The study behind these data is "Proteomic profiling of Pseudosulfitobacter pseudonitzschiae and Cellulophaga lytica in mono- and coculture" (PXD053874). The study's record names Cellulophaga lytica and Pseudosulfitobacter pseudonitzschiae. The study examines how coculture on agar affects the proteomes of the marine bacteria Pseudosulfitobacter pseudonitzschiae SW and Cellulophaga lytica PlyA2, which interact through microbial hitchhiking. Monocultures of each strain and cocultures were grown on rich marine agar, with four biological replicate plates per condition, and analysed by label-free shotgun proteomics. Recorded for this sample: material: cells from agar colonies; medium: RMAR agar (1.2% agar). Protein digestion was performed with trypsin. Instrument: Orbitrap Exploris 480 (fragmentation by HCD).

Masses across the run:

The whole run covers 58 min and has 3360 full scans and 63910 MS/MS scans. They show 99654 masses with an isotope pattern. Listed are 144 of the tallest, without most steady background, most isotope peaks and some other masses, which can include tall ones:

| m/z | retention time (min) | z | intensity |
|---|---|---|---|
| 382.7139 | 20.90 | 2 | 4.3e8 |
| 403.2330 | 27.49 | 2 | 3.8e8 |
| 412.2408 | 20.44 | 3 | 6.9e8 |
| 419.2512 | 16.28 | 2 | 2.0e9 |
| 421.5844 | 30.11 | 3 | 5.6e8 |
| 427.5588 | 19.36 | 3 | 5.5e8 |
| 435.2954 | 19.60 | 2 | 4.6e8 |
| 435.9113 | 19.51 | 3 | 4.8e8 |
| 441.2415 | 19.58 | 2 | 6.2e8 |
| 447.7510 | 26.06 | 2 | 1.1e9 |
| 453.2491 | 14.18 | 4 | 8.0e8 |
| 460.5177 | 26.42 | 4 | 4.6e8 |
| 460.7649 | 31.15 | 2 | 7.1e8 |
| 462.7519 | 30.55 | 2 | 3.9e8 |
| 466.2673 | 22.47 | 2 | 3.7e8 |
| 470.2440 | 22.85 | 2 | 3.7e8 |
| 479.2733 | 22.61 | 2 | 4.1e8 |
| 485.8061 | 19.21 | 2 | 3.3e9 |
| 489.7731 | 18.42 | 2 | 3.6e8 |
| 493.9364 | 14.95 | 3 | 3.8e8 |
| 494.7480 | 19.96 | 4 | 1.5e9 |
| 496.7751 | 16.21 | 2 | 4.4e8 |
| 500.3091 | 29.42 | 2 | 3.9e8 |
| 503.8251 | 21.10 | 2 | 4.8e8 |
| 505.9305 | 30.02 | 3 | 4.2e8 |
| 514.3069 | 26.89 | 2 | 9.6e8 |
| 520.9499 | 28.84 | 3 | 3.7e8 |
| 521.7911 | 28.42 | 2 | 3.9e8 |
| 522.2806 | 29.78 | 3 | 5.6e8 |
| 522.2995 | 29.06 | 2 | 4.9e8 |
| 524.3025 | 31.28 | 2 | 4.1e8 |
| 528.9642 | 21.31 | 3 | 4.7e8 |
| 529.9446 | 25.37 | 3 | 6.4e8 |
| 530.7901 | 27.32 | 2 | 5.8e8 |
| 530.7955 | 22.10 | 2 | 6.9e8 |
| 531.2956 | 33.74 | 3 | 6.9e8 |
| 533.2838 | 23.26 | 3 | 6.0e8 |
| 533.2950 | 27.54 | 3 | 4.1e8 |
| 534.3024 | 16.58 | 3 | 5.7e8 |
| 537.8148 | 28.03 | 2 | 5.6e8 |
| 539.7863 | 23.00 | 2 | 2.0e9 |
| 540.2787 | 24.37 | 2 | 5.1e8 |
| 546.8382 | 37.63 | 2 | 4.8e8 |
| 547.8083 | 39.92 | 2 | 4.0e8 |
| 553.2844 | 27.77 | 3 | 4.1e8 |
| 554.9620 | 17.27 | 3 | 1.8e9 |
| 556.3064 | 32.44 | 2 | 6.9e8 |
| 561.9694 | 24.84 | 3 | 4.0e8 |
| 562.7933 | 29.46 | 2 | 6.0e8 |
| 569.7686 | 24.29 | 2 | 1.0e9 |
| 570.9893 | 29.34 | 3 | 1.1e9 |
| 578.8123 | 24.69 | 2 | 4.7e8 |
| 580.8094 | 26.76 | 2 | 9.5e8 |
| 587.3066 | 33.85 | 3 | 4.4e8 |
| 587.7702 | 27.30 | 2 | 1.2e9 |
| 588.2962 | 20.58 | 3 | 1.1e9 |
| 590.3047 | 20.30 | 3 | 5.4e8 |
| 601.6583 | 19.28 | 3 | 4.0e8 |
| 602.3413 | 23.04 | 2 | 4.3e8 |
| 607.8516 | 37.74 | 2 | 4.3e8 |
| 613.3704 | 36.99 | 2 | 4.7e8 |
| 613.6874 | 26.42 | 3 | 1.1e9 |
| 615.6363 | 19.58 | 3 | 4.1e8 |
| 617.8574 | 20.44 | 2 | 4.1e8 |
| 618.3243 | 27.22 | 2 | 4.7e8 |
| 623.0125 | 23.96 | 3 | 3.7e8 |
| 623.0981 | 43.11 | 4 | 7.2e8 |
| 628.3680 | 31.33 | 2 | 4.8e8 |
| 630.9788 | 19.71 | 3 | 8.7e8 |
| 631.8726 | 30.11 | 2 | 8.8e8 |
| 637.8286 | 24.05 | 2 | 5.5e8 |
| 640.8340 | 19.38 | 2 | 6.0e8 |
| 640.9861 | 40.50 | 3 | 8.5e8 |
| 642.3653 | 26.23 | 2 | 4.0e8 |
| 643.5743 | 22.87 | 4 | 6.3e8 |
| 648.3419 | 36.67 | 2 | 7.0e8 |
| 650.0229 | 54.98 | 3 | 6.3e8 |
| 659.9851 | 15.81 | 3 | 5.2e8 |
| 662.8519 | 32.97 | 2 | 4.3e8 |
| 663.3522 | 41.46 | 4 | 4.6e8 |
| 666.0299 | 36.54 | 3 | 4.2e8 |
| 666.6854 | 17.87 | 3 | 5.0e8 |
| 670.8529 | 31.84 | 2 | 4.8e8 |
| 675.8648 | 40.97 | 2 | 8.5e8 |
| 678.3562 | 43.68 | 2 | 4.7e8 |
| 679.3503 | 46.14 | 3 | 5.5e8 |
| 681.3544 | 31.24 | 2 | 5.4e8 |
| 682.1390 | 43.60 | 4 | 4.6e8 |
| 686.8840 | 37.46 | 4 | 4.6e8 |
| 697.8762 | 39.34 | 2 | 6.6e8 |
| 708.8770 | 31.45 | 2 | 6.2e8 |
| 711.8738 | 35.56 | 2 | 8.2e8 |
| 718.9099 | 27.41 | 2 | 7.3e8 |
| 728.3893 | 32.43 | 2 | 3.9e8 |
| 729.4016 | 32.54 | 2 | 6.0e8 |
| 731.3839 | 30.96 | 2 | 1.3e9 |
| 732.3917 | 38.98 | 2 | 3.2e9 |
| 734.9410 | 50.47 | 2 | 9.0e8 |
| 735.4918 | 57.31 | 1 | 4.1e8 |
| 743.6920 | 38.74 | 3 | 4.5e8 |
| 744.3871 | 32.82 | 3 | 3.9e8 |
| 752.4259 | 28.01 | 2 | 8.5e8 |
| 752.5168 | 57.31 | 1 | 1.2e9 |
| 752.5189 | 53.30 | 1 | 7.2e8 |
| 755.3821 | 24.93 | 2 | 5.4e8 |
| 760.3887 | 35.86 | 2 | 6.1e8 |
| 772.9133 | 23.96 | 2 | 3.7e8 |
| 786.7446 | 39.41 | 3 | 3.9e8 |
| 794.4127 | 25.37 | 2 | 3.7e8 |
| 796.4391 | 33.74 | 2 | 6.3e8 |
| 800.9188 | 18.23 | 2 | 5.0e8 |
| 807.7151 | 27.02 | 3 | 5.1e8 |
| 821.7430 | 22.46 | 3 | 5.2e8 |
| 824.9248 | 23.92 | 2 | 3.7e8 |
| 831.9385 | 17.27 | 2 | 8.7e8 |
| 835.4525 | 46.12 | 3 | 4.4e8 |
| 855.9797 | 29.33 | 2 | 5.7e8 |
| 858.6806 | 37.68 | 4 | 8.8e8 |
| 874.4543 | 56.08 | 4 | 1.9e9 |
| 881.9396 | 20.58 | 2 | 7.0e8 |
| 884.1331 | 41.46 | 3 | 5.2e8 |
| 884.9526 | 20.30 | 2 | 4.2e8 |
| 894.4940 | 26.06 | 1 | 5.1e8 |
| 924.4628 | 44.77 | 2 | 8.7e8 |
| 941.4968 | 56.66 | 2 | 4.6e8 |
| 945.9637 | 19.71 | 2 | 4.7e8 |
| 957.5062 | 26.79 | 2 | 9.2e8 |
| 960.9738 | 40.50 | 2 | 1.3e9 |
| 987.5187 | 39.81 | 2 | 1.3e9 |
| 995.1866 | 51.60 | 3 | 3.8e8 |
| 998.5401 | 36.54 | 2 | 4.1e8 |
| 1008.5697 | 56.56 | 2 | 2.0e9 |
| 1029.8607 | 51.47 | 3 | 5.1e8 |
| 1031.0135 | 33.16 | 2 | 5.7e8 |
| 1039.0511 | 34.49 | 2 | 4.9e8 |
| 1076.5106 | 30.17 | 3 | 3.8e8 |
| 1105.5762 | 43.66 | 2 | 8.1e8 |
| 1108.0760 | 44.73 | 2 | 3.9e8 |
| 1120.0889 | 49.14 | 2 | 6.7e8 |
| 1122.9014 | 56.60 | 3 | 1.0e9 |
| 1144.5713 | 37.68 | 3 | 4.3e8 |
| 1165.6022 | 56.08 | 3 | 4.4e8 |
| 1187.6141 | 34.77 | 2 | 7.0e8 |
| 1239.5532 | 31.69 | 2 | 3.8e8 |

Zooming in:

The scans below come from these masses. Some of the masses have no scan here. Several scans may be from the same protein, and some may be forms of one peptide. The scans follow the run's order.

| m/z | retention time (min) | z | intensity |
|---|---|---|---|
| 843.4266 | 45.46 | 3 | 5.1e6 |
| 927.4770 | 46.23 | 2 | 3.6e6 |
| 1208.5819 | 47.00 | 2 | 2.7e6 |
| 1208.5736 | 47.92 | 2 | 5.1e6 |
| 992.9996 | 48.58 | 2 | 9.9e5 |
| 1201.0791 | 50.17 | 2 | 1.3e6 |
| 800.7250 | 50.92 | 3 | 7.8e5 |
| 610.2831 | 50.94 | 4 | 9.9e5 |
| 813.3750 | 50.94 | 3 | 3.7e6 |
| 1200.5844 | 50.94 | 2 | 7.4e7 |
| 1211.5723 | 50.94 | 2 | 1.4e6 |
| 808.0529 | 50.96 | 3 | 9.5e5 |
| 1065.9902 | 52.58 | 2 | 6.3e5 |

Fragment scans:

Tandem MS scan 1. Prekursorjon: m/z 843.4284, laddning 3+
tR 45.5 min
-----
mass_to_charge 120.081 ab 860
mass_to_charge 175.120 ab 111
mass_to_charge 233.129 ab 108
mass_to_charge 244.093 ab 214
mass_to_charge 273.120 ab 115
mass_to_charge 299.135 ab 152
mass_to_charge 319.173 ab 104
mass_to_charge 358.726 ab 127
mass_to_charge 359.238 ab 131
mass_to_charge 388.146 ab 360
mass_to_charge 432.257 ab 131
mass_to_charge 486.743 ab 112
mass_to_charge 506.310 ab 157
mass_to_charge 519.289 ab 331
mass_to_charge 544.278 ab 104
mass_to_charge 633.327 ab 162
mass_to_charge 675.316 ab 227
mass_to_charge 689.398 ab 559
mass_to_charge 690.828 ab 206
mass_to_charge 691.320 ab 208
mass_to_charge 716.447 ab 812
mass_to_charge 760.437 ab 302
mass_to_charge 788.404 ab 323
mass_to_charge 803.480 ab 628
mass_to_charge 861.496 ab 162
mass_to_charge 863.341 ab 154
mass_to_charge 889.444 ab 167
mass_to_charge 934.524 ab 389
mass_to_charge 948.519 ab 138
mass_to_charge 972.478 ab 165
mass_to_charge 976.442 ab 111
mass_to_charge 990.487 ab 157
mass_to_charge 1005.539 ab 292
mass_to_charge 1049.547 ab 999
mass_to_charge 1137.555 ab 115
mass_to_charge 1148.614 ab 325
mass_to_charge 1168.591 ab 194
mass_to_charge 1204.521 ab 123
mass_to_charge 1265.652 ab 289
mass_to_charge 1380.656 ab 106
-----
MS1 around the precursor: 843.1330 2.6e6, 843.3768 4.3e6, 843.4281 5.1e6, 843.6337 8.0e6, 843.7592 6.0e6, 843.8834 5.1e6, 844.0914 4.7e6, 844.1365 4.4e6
Peptide candidates: {"KNETAMLTTFNEVDMSPIFALR": "confident, 99%"}
Protein: Dihydrolipoyllysine-residue succinyltransferase component of 2-oxoglutarate dehydrogenase complex (Celly_1821, F0RC10)
Explained peaks: y(1) 175.120, y(3) 359.238, y(4) 506.310, y(6) 716.447, y(6)++ 358.726, y(7) 803.480, y(8) 934.524, y(9) 1049.547, y(10) 1148.614, b(5) 544.278, b(6) 675.316, b(7) 788.404, b(8) 889.444, b(9) 990.487, b(10) 1137.555, b(12) 1380.656, b(12)++ 690.828, b(9)-H2O 972.478, b(9)-H2O++ 486.743, internal NE 244.093, imm F 120.081

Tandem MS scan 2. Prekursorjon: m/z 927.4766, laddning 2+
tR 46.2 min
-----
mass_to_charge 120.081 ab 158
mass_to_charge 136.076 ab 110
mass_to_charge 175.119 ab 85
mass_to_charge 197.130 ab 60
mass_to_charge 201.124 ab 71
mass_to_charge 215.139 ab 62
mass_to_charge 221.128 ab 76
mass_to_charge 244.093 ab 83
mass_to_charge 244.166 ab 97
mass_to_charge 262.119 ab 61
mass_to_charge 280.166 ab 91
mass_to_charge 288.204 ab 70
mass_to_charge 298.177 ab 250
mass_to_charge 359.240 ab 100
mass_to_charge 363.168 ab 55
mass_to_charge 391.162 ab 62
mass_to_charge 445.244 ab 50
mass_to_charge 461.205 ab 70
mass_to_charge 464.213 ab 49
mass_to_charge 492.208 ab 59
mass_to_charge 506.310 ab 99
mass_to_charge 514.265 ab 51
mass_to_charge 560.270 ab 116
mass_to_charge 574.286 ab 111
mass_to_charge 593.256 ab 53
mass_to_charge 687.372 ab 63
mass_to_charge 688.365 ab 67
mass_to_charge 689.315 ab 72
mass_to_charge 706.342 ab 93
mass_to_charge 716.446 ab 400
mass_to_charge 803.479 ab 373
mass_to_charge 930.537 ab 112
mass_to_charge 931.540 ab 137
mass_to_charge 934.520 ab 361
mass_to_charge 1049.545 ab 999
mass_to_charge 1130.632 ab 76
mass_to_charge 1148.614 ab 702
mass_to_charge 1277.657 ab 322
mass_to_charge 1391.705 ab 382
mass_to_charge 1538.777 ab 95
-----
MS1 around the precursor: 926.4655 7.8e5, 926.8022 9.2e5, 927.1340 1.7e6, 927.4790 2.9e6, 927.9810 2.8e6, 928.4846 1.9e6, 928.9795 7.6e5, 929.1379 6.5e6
Against scan 1, this peptide measures about 674.32 Da lighter. The peaks in common include scan 1's y(1), y(3), y(4), y(6), y(7), y(8), y(9) and y(10). Shifted by that mass: that scan's b(12) to 706.342 (b(6) here).
Peptide candidates: {"LTTFNEVDMSPIFALR": "confident, 99%"}
Protein: Dihydrolipoyllysine-residue succinyltransferase component of 2-oxoglutarate dehydrogenase complex (Celly_1821, F0RC10)
Explained peaks: y(1) 175.119, y(2) 288.204, y(3) 359.240, y(4) 506.310, y(6) 716.446, y(7) 803.479, y(8) 934.520, y(9) 1049.545, y(10) 1148.614, y(11) 1277.657, y(12) 1391.705, y(13) 1538.777, b(2) 215.139, b(6) 706.342, b(2)-H2O 197.130, b(3)-H2O 298.177, b(4)-H2O 445.244, b(5)-NH3 560.270, b(6)-NH3 689.315, internal NE 244.093, internal FN 262.119, internal TFN 363.168, internal FNE 391.162, internal TTFN 464.213, internal TFNE 492.208, imm F 120.081

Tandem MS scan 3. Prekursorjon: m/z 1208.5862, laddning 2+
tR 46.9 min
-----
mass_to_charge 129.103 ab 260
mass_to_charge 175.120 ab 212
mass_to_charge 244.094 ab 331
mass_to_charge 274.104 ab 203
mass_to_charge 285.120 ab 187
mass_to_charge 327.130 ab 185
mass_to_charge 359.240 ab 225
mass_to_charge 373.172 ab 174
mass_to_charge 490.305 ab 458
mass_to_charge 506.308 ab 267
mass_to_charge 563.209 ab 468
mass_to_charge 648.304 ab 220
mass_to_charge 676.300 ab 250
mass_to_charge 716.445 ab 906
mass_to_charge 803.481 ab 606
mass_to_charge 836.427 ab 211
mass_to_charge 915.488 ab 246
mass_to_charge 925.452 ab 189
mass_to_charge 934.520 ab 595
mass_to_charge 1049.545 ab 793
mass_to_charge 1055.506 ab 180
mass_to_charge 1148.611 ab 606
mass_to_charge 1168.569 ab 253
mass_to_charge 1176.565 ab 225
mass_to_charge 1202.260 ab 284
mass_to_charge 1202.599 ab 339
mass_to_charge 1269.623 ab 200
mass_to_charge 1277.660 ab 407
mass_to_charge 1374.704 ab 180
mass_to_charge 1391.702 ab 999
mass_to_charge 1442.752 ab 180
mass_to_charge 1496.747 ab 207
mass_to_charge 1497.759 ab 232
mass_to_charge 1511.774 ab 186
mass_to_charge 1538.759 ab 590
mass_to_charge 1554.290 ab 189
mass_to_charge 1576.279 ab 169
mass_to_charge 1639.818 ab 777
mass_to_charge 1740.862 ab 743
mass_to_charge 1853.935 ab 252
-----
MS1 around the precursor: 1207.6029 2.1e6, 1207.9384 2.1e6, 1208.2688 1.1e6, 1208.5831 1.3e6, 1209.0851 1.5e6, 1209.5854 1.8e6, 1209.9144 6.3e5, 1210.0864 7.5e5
Compared with scan 1, the neutral mass is about 112.11 Da lighter. The peaks in common include that scan's y(1), y(3), y(4), y(6), y(7), y(8), y(9) and y(10). Shifted by that mass: scan 1's b(6) to 563.209 (b(5) here), b(7) to 676.300 (b(6) here).
Peptide candidates: {"NETAM(ox)LTTFNEVDMSPIFALR": "confident, 99%"}
Protein: Dihydrolipoyllysine-residue succinyltransferase component of 2-oxoglutarate dehydrogenase complex (Celly_1821, F0RC10)
Explained peaks: y(1) 175.120, y(3) 359.240, y(4) 506.308, y(6) 716.445, y(7) 803.481, y(8) 934.520, y(9) 1049.545, y(10) 1148.611, y(11) 1277.660, y(12) 1391.702, y(13) 1538.759, y(14) 1639.818, y(15) 1740.862, y(16) 1853.935, b(2) 244.094, b(5) 563.209, b(6) 676.300, b(3)-H2O 327.130, a(6) 648.304

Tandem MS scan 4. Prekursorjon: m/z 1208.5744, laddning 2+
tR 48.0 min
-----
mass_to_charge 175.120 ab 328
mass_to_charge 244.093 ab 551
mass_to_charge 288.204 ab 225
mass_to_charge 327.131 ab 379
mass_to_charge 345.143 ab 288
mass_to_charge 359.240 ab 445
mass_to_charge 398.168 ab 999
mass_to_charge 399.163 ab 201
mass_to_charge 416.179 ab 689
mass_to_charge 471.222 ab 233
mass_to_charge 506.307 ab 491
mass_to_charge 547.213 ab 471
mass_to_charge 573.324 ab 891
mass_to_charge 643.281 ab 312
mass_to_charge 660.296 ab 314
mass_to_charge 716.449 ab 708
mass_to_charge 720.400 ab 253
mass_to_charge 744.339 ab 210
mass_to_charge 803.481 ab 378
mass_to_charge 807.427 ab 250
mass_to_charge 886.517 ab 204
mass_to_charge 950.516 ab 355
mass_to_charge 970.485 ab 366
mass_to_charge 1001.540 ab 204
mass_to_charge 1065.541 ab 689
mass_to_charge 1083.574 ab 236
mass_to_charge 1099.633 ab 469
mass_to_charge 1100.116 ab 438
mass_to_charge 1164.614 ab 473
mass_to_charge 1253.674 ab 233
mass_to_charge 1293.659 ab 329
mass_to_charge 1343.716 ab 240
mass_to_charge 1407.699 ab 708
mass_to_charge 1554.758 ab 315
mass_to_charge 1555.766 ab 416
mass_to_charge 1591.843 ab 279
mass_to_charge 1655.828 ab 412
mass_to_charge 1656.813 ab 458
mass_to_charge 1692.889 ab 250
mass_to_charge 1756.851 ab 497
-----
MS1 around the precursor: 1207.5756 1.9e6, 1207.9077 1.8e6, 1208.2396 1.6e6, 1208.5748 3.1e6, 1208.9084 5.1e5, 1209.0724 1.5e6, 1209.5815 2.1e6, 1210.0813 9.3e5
The same precursor as scan 3. A modification may sit on another residue here, which would move the fragments between the two sites. Recurring here: scan 3's b(2), y(1), y(3), y(4), y(6) and y(7).
Peptide candidates: {"NETAMLTTFNEVDM(ox)SPIFALR": "probable, 90%"}
Protein: Dihydrolipoyllysine-residue succinyltransferase component of 2-oxoglutarate dehydrogenase complex (Celly_1821, F0RC10)
Explained peaks: y(1) 175.120, y(2) 288.204, y(3) 359.240, y(4) 506.307, y(6) 716.449, y(7) 803.481, y(8) 950.516, y(9) 1065.541, y(10) 1164.614, y(11) 1293.659, y(12) 1407.699, y(13) 1554.758, y(14) 1655.828, y(15) 1756.851, b(2) 244.093, b(3) 345.143, b(4) 416.179, b(5) 547.213, b(6) 660.296, y(8)-CH4SO 886.517, y(9)-CH4SO 1001.540, b(3)-H2O 327.131, b(4)-H2O 398.168, b(6)-NH3 643.281, y(13) 13C 1555.766
Likely co-fragmented peptide: IALQYAQNFNGLIYSFPLDTK/2 at m/z 1208.64, with y(5) 573.324, y(6) 720.400, y(7) 807.427, y(8) 970.485, y(9) 1083.574, y(11) 1253.674

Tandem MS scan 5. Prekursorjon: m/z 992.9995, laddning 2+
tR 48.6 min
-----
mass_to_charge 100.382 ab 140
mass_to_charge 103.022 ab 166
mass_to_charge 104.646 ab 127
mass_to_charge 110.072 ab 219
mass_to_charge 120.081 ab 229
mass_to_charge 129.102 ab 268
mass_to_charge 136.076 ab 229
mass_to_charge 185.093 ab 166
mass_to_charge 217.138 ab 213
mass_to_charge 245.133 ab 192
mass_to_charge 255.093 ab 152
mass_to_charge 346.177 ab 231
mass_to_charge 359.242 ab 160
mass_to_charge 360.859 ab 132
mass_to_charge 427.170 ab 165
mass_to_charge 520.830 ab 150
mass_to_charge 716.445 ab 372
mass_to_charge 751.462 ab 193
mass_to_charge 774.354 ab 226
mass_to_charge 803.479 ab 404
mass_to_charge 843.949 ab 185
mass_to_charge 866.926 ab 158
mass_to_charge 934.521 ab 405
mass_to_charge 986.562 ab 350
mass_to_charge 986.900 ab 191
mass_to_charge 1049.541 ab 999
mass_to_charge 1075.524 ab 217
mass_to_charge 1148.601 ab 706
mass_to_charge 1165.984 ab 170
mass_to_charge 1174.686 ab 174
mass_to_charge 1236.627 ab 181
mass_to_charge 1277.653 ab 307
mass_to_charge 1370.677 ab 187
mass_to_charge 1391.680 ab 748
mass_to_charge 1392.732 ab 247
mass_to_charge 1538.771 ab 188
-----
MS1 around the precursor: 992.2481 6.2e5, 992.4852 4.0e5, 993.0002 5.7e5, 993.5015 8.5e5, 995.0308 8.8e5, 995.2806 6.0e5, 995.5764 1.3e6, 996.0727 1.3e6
Compared with scan 2, the neutral mass is about 131.05 Da heavier. Shared peaks include that scan's y(6), y(7), y(8), y(9), y(10), y(11), y(12) and y(13). Shifted by that mass: scan 2's b(2) to 346.177 (b(3) here).
Peptide candidates: {"MLTTFNEVDMSPIFALR": "confident, 99%"}
Protein: Dihydrolipoyllysine-residue succinyltransferase component of 2-oxoglutarate dehydrogenase complex (Celly_1821, F0RC10)
Explained peaks: y(3) 359.242, y(6) 716.445, y(7) 803.479, y(8) 934.521, y(9) 1049.541, y(10) 1148.601, y(11) 1277.653, y(12) 1391.680, y(13) 1538.771, b(2) 245.133, b(3) 346.177, a(2) 217.138, internal SP 185.093, imm F 120.081

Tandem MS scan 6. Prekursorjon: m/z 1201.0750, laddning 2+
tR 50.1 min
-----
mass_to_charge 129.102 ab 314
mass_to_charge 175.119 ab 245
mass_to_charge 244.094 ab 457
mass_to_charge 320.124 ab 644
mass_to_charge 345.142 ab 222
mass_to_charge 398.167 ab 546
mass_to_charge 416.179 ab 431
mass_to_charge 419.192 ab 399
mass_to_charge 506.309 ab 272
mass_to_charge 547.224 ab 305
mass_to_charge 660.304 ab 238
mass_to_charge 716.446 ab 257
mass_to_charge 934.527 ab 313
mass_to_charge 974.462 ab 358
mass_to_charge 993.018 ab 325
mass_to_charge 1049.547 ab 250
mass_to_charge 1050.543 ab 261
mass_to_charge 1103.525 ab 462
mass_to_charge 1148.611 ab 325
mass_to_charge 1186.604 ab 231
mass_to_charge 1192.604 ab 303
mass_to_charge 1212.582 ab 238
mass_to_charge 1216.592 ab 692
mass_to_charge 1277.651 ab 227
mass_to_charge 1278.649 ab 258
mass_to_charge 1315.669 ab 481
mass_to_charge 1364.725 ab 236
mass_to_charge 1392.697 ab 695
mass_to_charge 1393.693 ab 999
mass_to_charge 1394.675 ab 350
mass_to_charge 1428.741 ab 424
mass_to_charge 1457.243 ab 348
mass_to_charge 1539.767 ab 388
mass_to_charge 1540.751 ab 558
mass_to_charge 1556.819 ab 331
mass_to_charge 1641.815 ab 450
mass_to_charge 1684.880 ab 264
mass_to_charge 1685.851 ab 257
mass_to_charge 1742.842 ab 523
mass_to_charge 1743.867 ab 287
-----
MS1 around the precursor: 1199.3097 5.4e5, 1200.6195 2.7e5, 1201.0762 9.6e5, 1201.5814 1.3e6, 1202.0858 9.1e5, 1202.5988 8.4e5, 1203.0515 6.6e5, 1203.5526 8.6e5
Compared with scan 4, the neutral mass is about 15.00 Da lighter. Shared peaks include that scan's b(2), b(3), b(4), b(5), b(6), y(1), y(4) and y(6). Shifted by that mass: that scan's y(12) to 1392.697, y(13) to 1539.767.
Peptide candidates: {"NETAMLTTFN(deam)EVDMSPIFALR": "probable, 95%"}
Protein: Dihydrolipoyllysine-residue succinyltransferase component of 2-oxoglutarate dehydrogenase complex (Celly_1821, F0RC10)
Explained peaks: y(1) 175.119, y(4) 506.309, y(6) 716.446, y(8) 934.527, y(9) 1049.547, y(10) 1148.611, y(11) 1277.651, y(12) 1392.697, y(13) 1539.767, b(2) 244.094, b(3) 345.142, b(4) 416.179, b(5) 547.224, b(6) 660.304, b(4)-H2O 398.167, y(9) 13C 1050.543, y(11) 13C 1278.649, y(12) 13C 1393.693

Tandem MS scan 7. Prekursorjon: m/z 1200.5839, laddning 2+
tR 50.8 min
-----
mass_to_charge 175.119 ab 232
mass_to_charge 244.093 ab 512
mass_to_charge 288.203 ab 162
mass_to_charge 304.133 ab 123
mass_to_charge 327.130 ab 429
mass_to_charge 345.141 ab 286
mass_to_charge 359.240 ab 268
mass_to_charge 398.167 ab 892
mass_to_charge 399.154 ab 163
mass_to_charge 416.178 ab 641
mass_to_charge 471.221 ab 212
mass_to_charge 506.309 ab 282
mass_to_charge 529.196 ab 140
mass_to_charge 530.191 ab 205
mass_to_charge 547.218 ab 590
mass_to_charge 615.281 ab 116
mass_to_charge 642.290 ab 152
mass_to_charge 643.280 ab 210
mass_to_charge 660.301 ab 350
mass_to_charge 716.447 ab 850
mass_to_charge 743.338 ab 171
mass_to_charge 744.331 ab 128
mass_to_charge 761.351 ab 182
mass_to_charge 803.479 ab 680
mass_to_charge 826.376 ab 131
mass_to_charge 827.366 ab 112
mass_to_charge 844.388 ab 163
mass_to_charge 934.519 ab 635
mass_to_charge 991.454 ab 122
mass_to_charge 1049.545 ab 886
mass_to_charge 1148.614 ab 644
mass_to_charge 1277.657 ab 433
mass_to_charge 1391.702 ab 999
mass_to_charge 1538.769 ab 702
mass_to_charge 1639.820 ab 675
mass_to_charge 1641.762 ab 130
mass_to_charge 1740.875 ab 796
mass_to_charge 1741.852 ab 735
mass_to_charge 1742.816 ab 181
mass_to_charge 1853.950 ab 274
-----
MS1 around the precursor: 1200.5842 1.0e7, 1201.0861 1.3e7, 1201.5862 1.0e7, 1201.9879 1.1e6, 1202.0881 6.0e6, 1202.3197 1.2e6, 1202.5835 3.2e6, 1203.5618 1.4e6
Against scan 6, the neutral mass is about 0.98 Da lighter. Recurring here: scan 6's b(6), y(1), y(4), y(6), y(8), y(9), y(10) and y(11). Moved by the same mass: that scan's y(12) to 1391.702, y(13) to 1538.769.
Peptide candidates: {"NETAMLTTFNEVDMSPIFALR": "confident, 99%"}
Protein: Dihydrolipoyllysine-residue succinyltransferase component of 2-oxoglutarate dehydrogenase complex (Celly_1821, F0RC10)
Explained peaks: y(1) 175.119, y(2) 288.203, y(3) 359.240, y(4) 506.309, y(6) 716.447, y(7) 803.479, y(8) 934.519, y(9) 1049.545, y(10) 1148.614, y(11) 1277.657, y(12) 1391.702, y(13) 1538.769, y(14) 1639.820, y(15) 1740.875, y(16) 1853.950, b(2) 244.093, b(3) 345.141, b(4) 416.178, b(5) 547.218, b(6) 660.301, b(7) 761.351, b(3)-H2O 327.130, b(4)-H2O 398.167, b(4)-NH3 399.154, b(5)-NH3 530.191, b(6)-H2O 642.290, b(6)-NH3 643.280, b(7)-H2O 743.338, b(7)-NH3 744.331, b(8)-H2O 844.388, b(9)-H2O 991.454, internal TAM 304.133

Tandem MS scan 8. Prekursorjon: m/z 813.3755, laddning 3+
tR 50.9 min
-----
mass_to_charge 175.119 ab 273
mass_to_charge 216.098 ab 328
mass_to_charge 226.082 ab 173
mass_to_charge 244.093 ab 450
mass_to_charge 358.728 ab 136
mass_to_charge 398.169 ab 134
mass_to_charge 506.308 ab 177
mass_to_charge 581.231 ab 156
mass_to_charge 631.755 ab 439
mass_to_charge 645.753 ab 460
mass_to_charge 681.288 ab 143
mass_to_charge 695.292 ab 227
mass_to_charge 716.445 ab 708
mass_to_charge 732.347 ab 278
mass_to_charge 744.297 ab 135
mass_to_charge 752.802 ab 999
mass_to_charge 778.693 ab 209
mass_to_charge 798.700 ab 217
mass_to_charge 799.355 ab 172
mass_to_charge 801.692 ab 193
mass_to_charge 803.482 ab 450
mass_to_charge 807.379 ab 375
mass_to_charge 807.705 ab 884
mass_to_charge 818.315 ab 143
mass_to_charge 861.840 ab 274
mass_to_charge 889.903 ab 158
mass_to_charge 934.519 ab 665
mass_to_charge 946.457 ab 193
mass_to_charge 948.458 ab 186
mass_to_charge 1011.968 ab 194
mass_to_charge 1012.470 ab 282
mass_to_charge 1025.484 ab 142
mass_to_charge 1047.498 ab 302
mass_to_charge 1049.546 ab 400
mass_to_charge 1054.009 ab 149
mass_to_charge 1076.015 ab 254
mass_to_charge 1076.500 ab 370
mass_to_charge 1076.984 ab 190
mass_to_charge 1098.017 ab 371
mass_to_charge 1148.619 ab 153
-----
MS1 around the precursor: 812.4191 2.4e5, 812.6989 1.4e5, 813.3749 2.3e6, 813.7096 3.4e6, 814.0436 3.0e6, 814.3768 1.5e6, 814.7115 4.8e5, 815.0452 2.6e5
Compared with scan 7, this peptide measures about 37.95 Da heavier. The peaks in common include scan 7's b(2), y(1), y(4), y(6), y(7), y(8), y(9) and y(10).
Peptide candidates: {"NETAMLTTFNEVDMSPIFALR with a calcium ion in place of two protons (+37.947 Da); the site is not settled": "probable, 90%"}
Protein: Dihydrolipoyllysine-residue succinyltransferase component of 2-oxoglutarate dehydrogenase complex (Celly_1821, F0RC10)
Explained peaks: y(1) 175.119, y(4) 506.308, y(6) 716.445, y(6)++ 358.728, y(7) 803.482, y(8) 934.519, y(9) 1049.546, y(10) 1148.619, y(15)++ 889.903, y(16)++ 946.457, y(17)++ 1011.968, y(18)++ 1047.498, y(19)++ 1098.017, y(19)+++ 732.347, b(2) 244.093, b(2)-H2O 226.082, b(4)-H2O 398.169, a(2) 216.098, precursor-H2O+++ 807.379, precursor-NH3+++ 807.705, y(17)++ 13C 1012.470

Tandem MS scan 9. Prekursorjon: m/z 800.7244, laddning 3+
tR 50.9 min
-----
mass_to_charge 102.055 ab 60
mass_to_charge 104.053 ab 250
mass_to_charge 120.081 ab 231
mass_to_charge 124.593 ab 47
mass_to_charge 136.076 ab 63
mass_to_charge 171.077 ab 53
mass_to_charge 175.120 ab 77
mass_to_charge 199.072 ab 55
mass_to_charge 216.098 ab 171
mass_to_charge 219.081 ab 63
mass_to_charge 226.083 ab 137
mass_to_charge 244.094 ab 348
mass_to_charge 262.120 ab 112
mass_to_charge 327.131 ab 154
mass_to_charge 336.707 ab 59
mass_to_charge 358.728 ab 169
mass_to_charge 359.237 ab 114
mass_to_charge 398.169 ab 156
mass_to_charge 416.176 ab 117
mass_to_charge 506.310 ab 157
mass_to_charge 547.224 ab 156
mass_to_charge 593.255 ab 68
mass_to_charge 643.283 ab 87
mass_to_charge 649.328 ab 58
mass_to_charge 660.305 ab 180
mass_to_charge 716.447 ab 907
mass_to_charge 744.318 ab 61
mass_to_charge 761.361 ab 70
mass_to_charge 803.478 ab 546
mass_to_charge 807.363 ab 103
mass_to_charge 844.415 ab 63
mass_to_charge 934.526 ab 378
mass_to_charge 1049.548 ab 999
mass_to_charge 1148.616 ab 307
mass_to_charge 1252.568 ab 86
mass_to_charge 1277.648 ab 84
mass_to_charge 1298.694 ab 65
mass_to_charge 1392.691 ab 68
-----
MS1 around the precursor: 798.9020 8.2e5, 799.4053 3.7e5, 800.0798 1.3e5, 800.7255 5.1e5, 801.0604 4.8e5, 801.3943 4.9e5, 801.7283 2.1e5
The same neutral mass as scan 7, at another charge and at about the same time. The peaks in common include that scan's y(3), y(4), y(6), y(7), y(8), y(9), y(10) and y(11).
Peptide candidates: {"NETAMLTTFNEVDMSPIFALR": "confident, 99%"}
Protein: Dihydrolipoyllysine-residue succinyltransferase component of 2-oxoglutarate dehydrogenase complex (Celly_1821, F0RC10)
Explained peaks: y(1) 175.120, y(3) 359.237, y(4) 506.310, y(6) 716.447, y(6)++ 358.728, y(7) 803.478, y(8) 934.526, y(9) 1049.548, y(10) 1148.616, y(11) 1277.648, b(2) 244.094, b(4) 416.176, b(5) 547.224, b(6) 660.305, b(7) 761.361, b(11) 1252.568, b(2)-H2O 226.083, b(3)-H2O 327.131, b(4)-H2O 398.169, b(6)-NH3 643.283, b(7)-NH3 744.318, a(2) 216.098, internal MS 219.081, internal FN 262.120, imm E 102.055, imm M 104.053, imm F 120.081

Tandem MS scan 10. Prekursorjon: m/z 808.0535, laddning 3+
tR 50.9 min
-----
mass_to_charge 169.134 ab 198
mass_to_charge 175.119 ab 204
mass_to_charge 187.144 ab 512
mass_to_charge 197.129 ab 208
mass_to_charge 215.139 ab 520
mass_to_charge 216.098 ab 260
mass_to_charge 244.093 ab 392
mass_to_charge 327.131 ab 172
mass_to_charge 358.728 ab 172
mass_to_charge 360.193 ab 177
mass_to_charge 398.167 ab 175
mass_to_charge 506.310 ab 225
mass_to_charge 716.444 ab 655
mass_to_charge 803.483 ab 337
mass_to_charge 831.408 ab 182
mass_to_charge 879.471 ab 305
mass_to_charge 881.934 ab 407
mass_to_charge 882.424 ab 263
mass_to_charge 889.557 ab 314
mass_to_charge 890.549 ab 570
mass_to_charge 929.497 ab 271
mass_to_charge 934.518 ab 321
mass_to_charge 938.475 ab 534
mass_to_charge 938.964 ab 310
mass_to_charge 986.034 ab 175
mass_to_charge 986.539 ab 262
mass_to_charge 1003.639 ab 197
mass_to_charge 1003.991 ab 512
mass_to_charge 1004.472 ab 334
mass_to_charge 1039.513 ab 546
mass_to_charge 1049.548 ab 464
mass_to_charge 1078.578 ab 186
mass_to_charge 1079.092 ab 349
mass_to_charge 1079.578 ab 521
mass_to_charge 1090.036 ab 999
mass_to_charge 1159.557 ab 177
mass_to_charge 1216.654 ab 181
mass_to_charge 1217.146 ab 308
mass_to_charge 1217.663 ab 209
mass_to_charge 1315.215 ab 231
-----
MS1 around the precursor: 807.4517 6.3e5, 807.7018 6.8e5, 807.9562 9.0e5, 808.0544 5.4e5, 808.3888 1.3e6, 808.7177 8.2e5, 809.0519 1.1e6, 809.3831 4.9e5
Relative to scan 7, the neutral mass is about 21.99 Da heavier. Recurring here: that scan's b(2), y(1), y(4), y(6), y(7), y(8) and y(9).
Peptide candidates: {"NETAMLTTFNEVDMSPIFALR with a sodium ion in place of a proton (+21.982 Da) (unlocalised)": "probable, 90%"}
Protein: Dihydrolipoyllysine-residue succinyltransferase component of 2-oxoglutarate dehydrogenase complex (Celly_1821, F0RC10)
Explained peaks: y(1) 175.119, y(4) 506.310, y(6) 716.444, y(6)++ 358.728, y(7) 803.483, y(8) 934.518, y(9) 1049.548, y(14)++ 831.408, y(15)++ 881.934, y(16)++ 938.475, y(17)++ 1003.991, y(18)++ 1039.513, y(19)++ 1090.036, b(2) 244.093, b(3)-H2O 327.131, b(4)-H2O 398.167, a(2) 216.098, internal LT-CO 187.144, internal LT-H2O 197.129, internal LT 215.139

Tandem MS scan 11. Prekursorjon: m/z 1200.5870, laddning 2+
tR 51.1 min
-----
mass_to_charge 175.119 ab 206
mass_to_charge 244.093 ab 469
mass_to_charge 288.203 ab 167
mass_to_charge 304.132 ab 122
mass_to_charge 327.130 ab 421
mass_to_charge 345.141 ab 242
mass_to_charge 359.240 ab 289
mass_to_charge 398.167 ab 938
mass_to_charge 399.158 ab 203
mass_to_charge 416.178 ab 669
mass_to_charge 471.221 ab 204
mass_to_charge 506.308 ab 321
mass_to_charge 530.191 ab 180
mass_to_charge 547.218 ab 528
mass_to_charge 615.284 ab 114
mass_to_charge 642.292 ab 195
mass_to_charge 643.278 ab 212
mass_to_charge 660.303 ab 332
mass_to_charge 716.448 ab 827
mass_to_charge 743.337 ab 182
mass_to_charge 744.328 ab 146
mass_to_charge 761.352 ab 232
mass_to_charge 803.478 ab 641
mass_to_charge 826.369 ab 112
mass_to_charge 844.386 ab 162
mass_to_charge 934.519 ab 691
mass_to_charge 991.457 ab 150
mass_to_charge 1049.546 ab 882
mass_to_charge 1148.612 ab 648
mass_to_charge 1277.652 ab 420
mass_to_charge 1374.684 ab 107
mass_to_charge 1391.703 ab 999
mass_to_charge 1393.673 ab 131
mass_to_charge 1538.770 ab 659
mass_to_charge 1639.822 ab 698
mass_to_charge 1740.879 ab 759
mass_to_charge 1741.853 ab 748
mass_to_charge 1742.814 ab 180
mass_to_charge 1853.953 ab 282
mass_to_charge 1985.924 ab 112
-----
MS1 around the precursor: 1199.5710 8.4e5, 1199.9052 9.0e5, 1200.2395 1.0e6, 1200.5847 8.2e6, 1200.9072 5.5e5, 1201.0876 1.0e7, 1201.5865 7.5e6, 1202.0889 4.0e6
The same precursor as scan 7 and at about the same time. The peaks in common include that scan's y(9), y(10), y(11), y(12), y(13), y(14), y(15) and y(16).
Peptide candidates: {"NETAMLTTFNEVDMSPIFALR": "confident, 99%"}
Protein: Dihydrolipoyllysine-residue succinyltransferase component of 2-oxoglutarate dehydrogenase complex (Celly_1821, F0RC10)
Explained peaks: y(1) 175.119, y(2) 288.203, y(3) 359.240, y(4) 506.308, y(6) 716.448, y(7) 803.478, y(8) 934.519, y(9) 1049.546, y(10) 1148.612, y(11) 1277.652, y(12) 1391.703, y(13) 1538.770, y(14) 1639.822, y(15) 1740.879, y(16) 1853.953, b(2) 244.093, b(3) 345.141, b(4) 416.178, b(5) 547.218, b(6) 660.303, b(7) 761.352, y(12)-NH3 1374.684, b(3)-H2O 327.130, b(4)-H2O 398.167, b(5)-NH3 530.191, b(6)-H2O 642.292, b(6)-NH3 643.278, b(7)-H2O 743.337, b(7)-NH3 744.328, b(8)-H2O 844.386, b(9)-H2O 991.457, internal TAM 304.132

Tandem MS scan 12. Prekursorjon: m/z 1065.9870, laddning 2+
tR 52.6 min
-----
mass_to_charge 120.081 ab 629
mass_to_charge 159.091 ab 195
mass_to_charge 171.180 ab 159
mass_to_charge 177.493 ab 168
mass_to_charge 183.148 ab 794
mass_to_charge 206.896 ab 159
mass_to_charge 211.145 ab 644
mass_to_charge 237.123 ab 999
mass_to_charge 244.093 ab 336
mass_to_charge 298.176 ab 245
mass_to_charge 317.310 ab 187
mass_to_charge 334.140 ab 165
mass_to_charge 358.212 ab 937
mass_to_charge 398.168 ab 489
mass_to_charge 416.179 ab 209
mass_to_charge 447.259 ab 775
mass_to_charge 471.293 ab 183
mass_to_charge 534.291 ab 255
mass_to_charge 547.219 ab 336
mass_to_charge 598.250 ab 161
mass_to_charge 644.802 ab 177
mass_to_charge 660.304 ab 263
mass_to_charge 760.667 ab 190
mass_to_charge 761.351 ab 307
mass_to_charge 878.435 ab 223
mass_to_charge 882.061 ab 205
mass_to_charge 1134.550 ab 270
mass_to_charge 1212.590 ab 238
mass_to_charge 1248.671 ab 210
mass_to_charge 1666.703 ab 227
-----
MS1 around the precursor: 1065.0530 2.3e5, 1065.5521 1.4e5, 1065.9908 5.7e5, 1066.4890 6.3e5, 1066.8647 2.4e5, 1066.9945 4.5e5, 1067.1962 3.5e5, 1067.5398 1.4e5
Relative to scan 9, this peptide measures about 269.19 Da lighter. Recurring here: scan 9's b(2), b(4), b(5), b(6) and b(7). Moved by the same mass: that scan's y(4) to 237.123 (y(2) here), y(6) to 447.259 (y(4) here), y(7) to 534.291 (y(5) here).
Peptide candidates: {"NETAMLTTFNEVDMSPIFA": "probable, 90%"}
Protein: Dihydrolipoyllysine-residue succinyltransferase component of 2-oxoglutarate dehydrogenase complex (Celly_1821, F0RC10)
Explained peaks: y(2) 237.123, y(4) 447.259, y(5) 534.291, b(2) 244.093, b(4) 416.179, b(5) 547.219, b(6) 660.304, b(7) 761.351, b(4)-H2O 398.168, b(15)-H2O 1666.703, internal PI-CO 183.148, internal PI 211.145, internal SPI 298.176, internal PIF 358.212, imm F 120.081

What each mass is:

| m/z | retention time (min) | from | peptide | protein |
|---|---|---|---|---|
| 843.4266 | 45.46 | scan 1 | KNETAMLTTFNEVDMSPIFALR | Dihydrolipoyllysine-residue succinyltransferase component of 2-oxoglutarate dehydrogenase complex (F0RC10) |
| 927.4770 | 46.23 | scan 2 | LTTFNEVDMSPIFALR | Dihydrolipoyllysine-residue succinyltransferase component of 2-oxoglutarate dehydrogenase complex (F0RC10) |
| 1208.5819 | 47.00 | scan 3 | NETAM(ox)LTTFNEVDMSPIFALR | Dihydrolipoyllysine-residue succinyltransferase component of 2-oxoglutarate dehydrogenase complex (F0RC10) |
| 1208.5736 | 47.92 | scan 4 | NETAMLTTFNEVDM(ox)SPIFALR | Dihydrolipoyllysine-residue succinyltransferase component of 2-oxoglutarate dehydrogenase complex (F0RC10) |
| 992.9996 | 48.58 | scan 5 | MLTTFNEVDMSPIFALR | Dihydrolipoyllysine-residue succinyltransferase component of 2-oxoglutarate dehydrogenase complex (F0RC10) |
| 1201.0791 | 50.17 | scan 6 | NETAMLTTFN(deam)EVDMSPIFALR | Dihydrolipoyllysine-residue succinyltransferase component of 2-oxoglutarate dehydrogenase complex (F0RC10) |
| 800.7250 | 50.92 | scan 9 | NETAMLTTFNEVDMSPIFALR | Dihydrolipoyllysine-residue succinyltransferase component of 2-oxoglutarate dehydrogenase complex (F0RC10) |
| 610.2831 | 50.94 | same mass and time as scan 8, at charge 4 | NETAMLTTFNEVDMSPIFALR plus a calcium ion in place of two protons (+37.947 Da), site not determined | Dihydrolipoyllysine-residue succinyltransferase component of 2-oxoglutarate dehydrogenase complex (F0RC10) |
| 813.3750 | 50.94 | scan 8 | NETAMLTTFNEVDMSPIFALR and a calcium ion in place of two protons (+37.947 Da), position not fixed by the fragments | Dihydrolipoyllysine-residue succinyltransferase component of 2-oxoglutarate dehydrogenase complex (F0RC10) |
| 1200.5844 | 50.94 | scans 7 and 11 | NETAMLTTFNEVDMSPIFALR | Dihydrolipoyllysine-residue succinyltransferase component of 2-oxoglutarate dehydrogenase complex (F0RC10) |
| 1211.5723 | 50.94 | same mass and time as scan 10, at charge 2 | NETAMLTTFNEVDMSPIFALR with a sodium ion in place of a proton (+21.982 Da); the site is not settled | Dihydrolipoyllysine-residue succinyltransferase component of 2-oxoglutarate dehydrogenase complex (F0RC10) |
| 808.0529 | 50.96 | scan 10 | NETAMLTTFNEVDMSPIFALR and a sodium ion in place of a proton (+21.982 Da), position not fixed by the fragments | Dihydrolipoyllysine-residue succinyltransferase component of 2-oxoglutarate dehydrogenase complex (F0RC10) |
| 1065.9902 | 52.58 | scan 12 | NETAMLTTFNEVDMSPIFA | Dihydrolipoyllysine-residue succinyltransferase component of 2-oxoglutarate dehydrogenase complex (F0RC10) |

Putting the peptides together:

- Scans 1, 2, 3, 4, 5, 6, 7, 8, 9, 10, 11 and 12: 5 peptides of Dihydrolipoyllysine-residue succinyltransferase component of 2-oxoglutarate dehydrogenase complex (Celly_1821, F0RC10). These scans cover residues 189-210 of its 406 residues.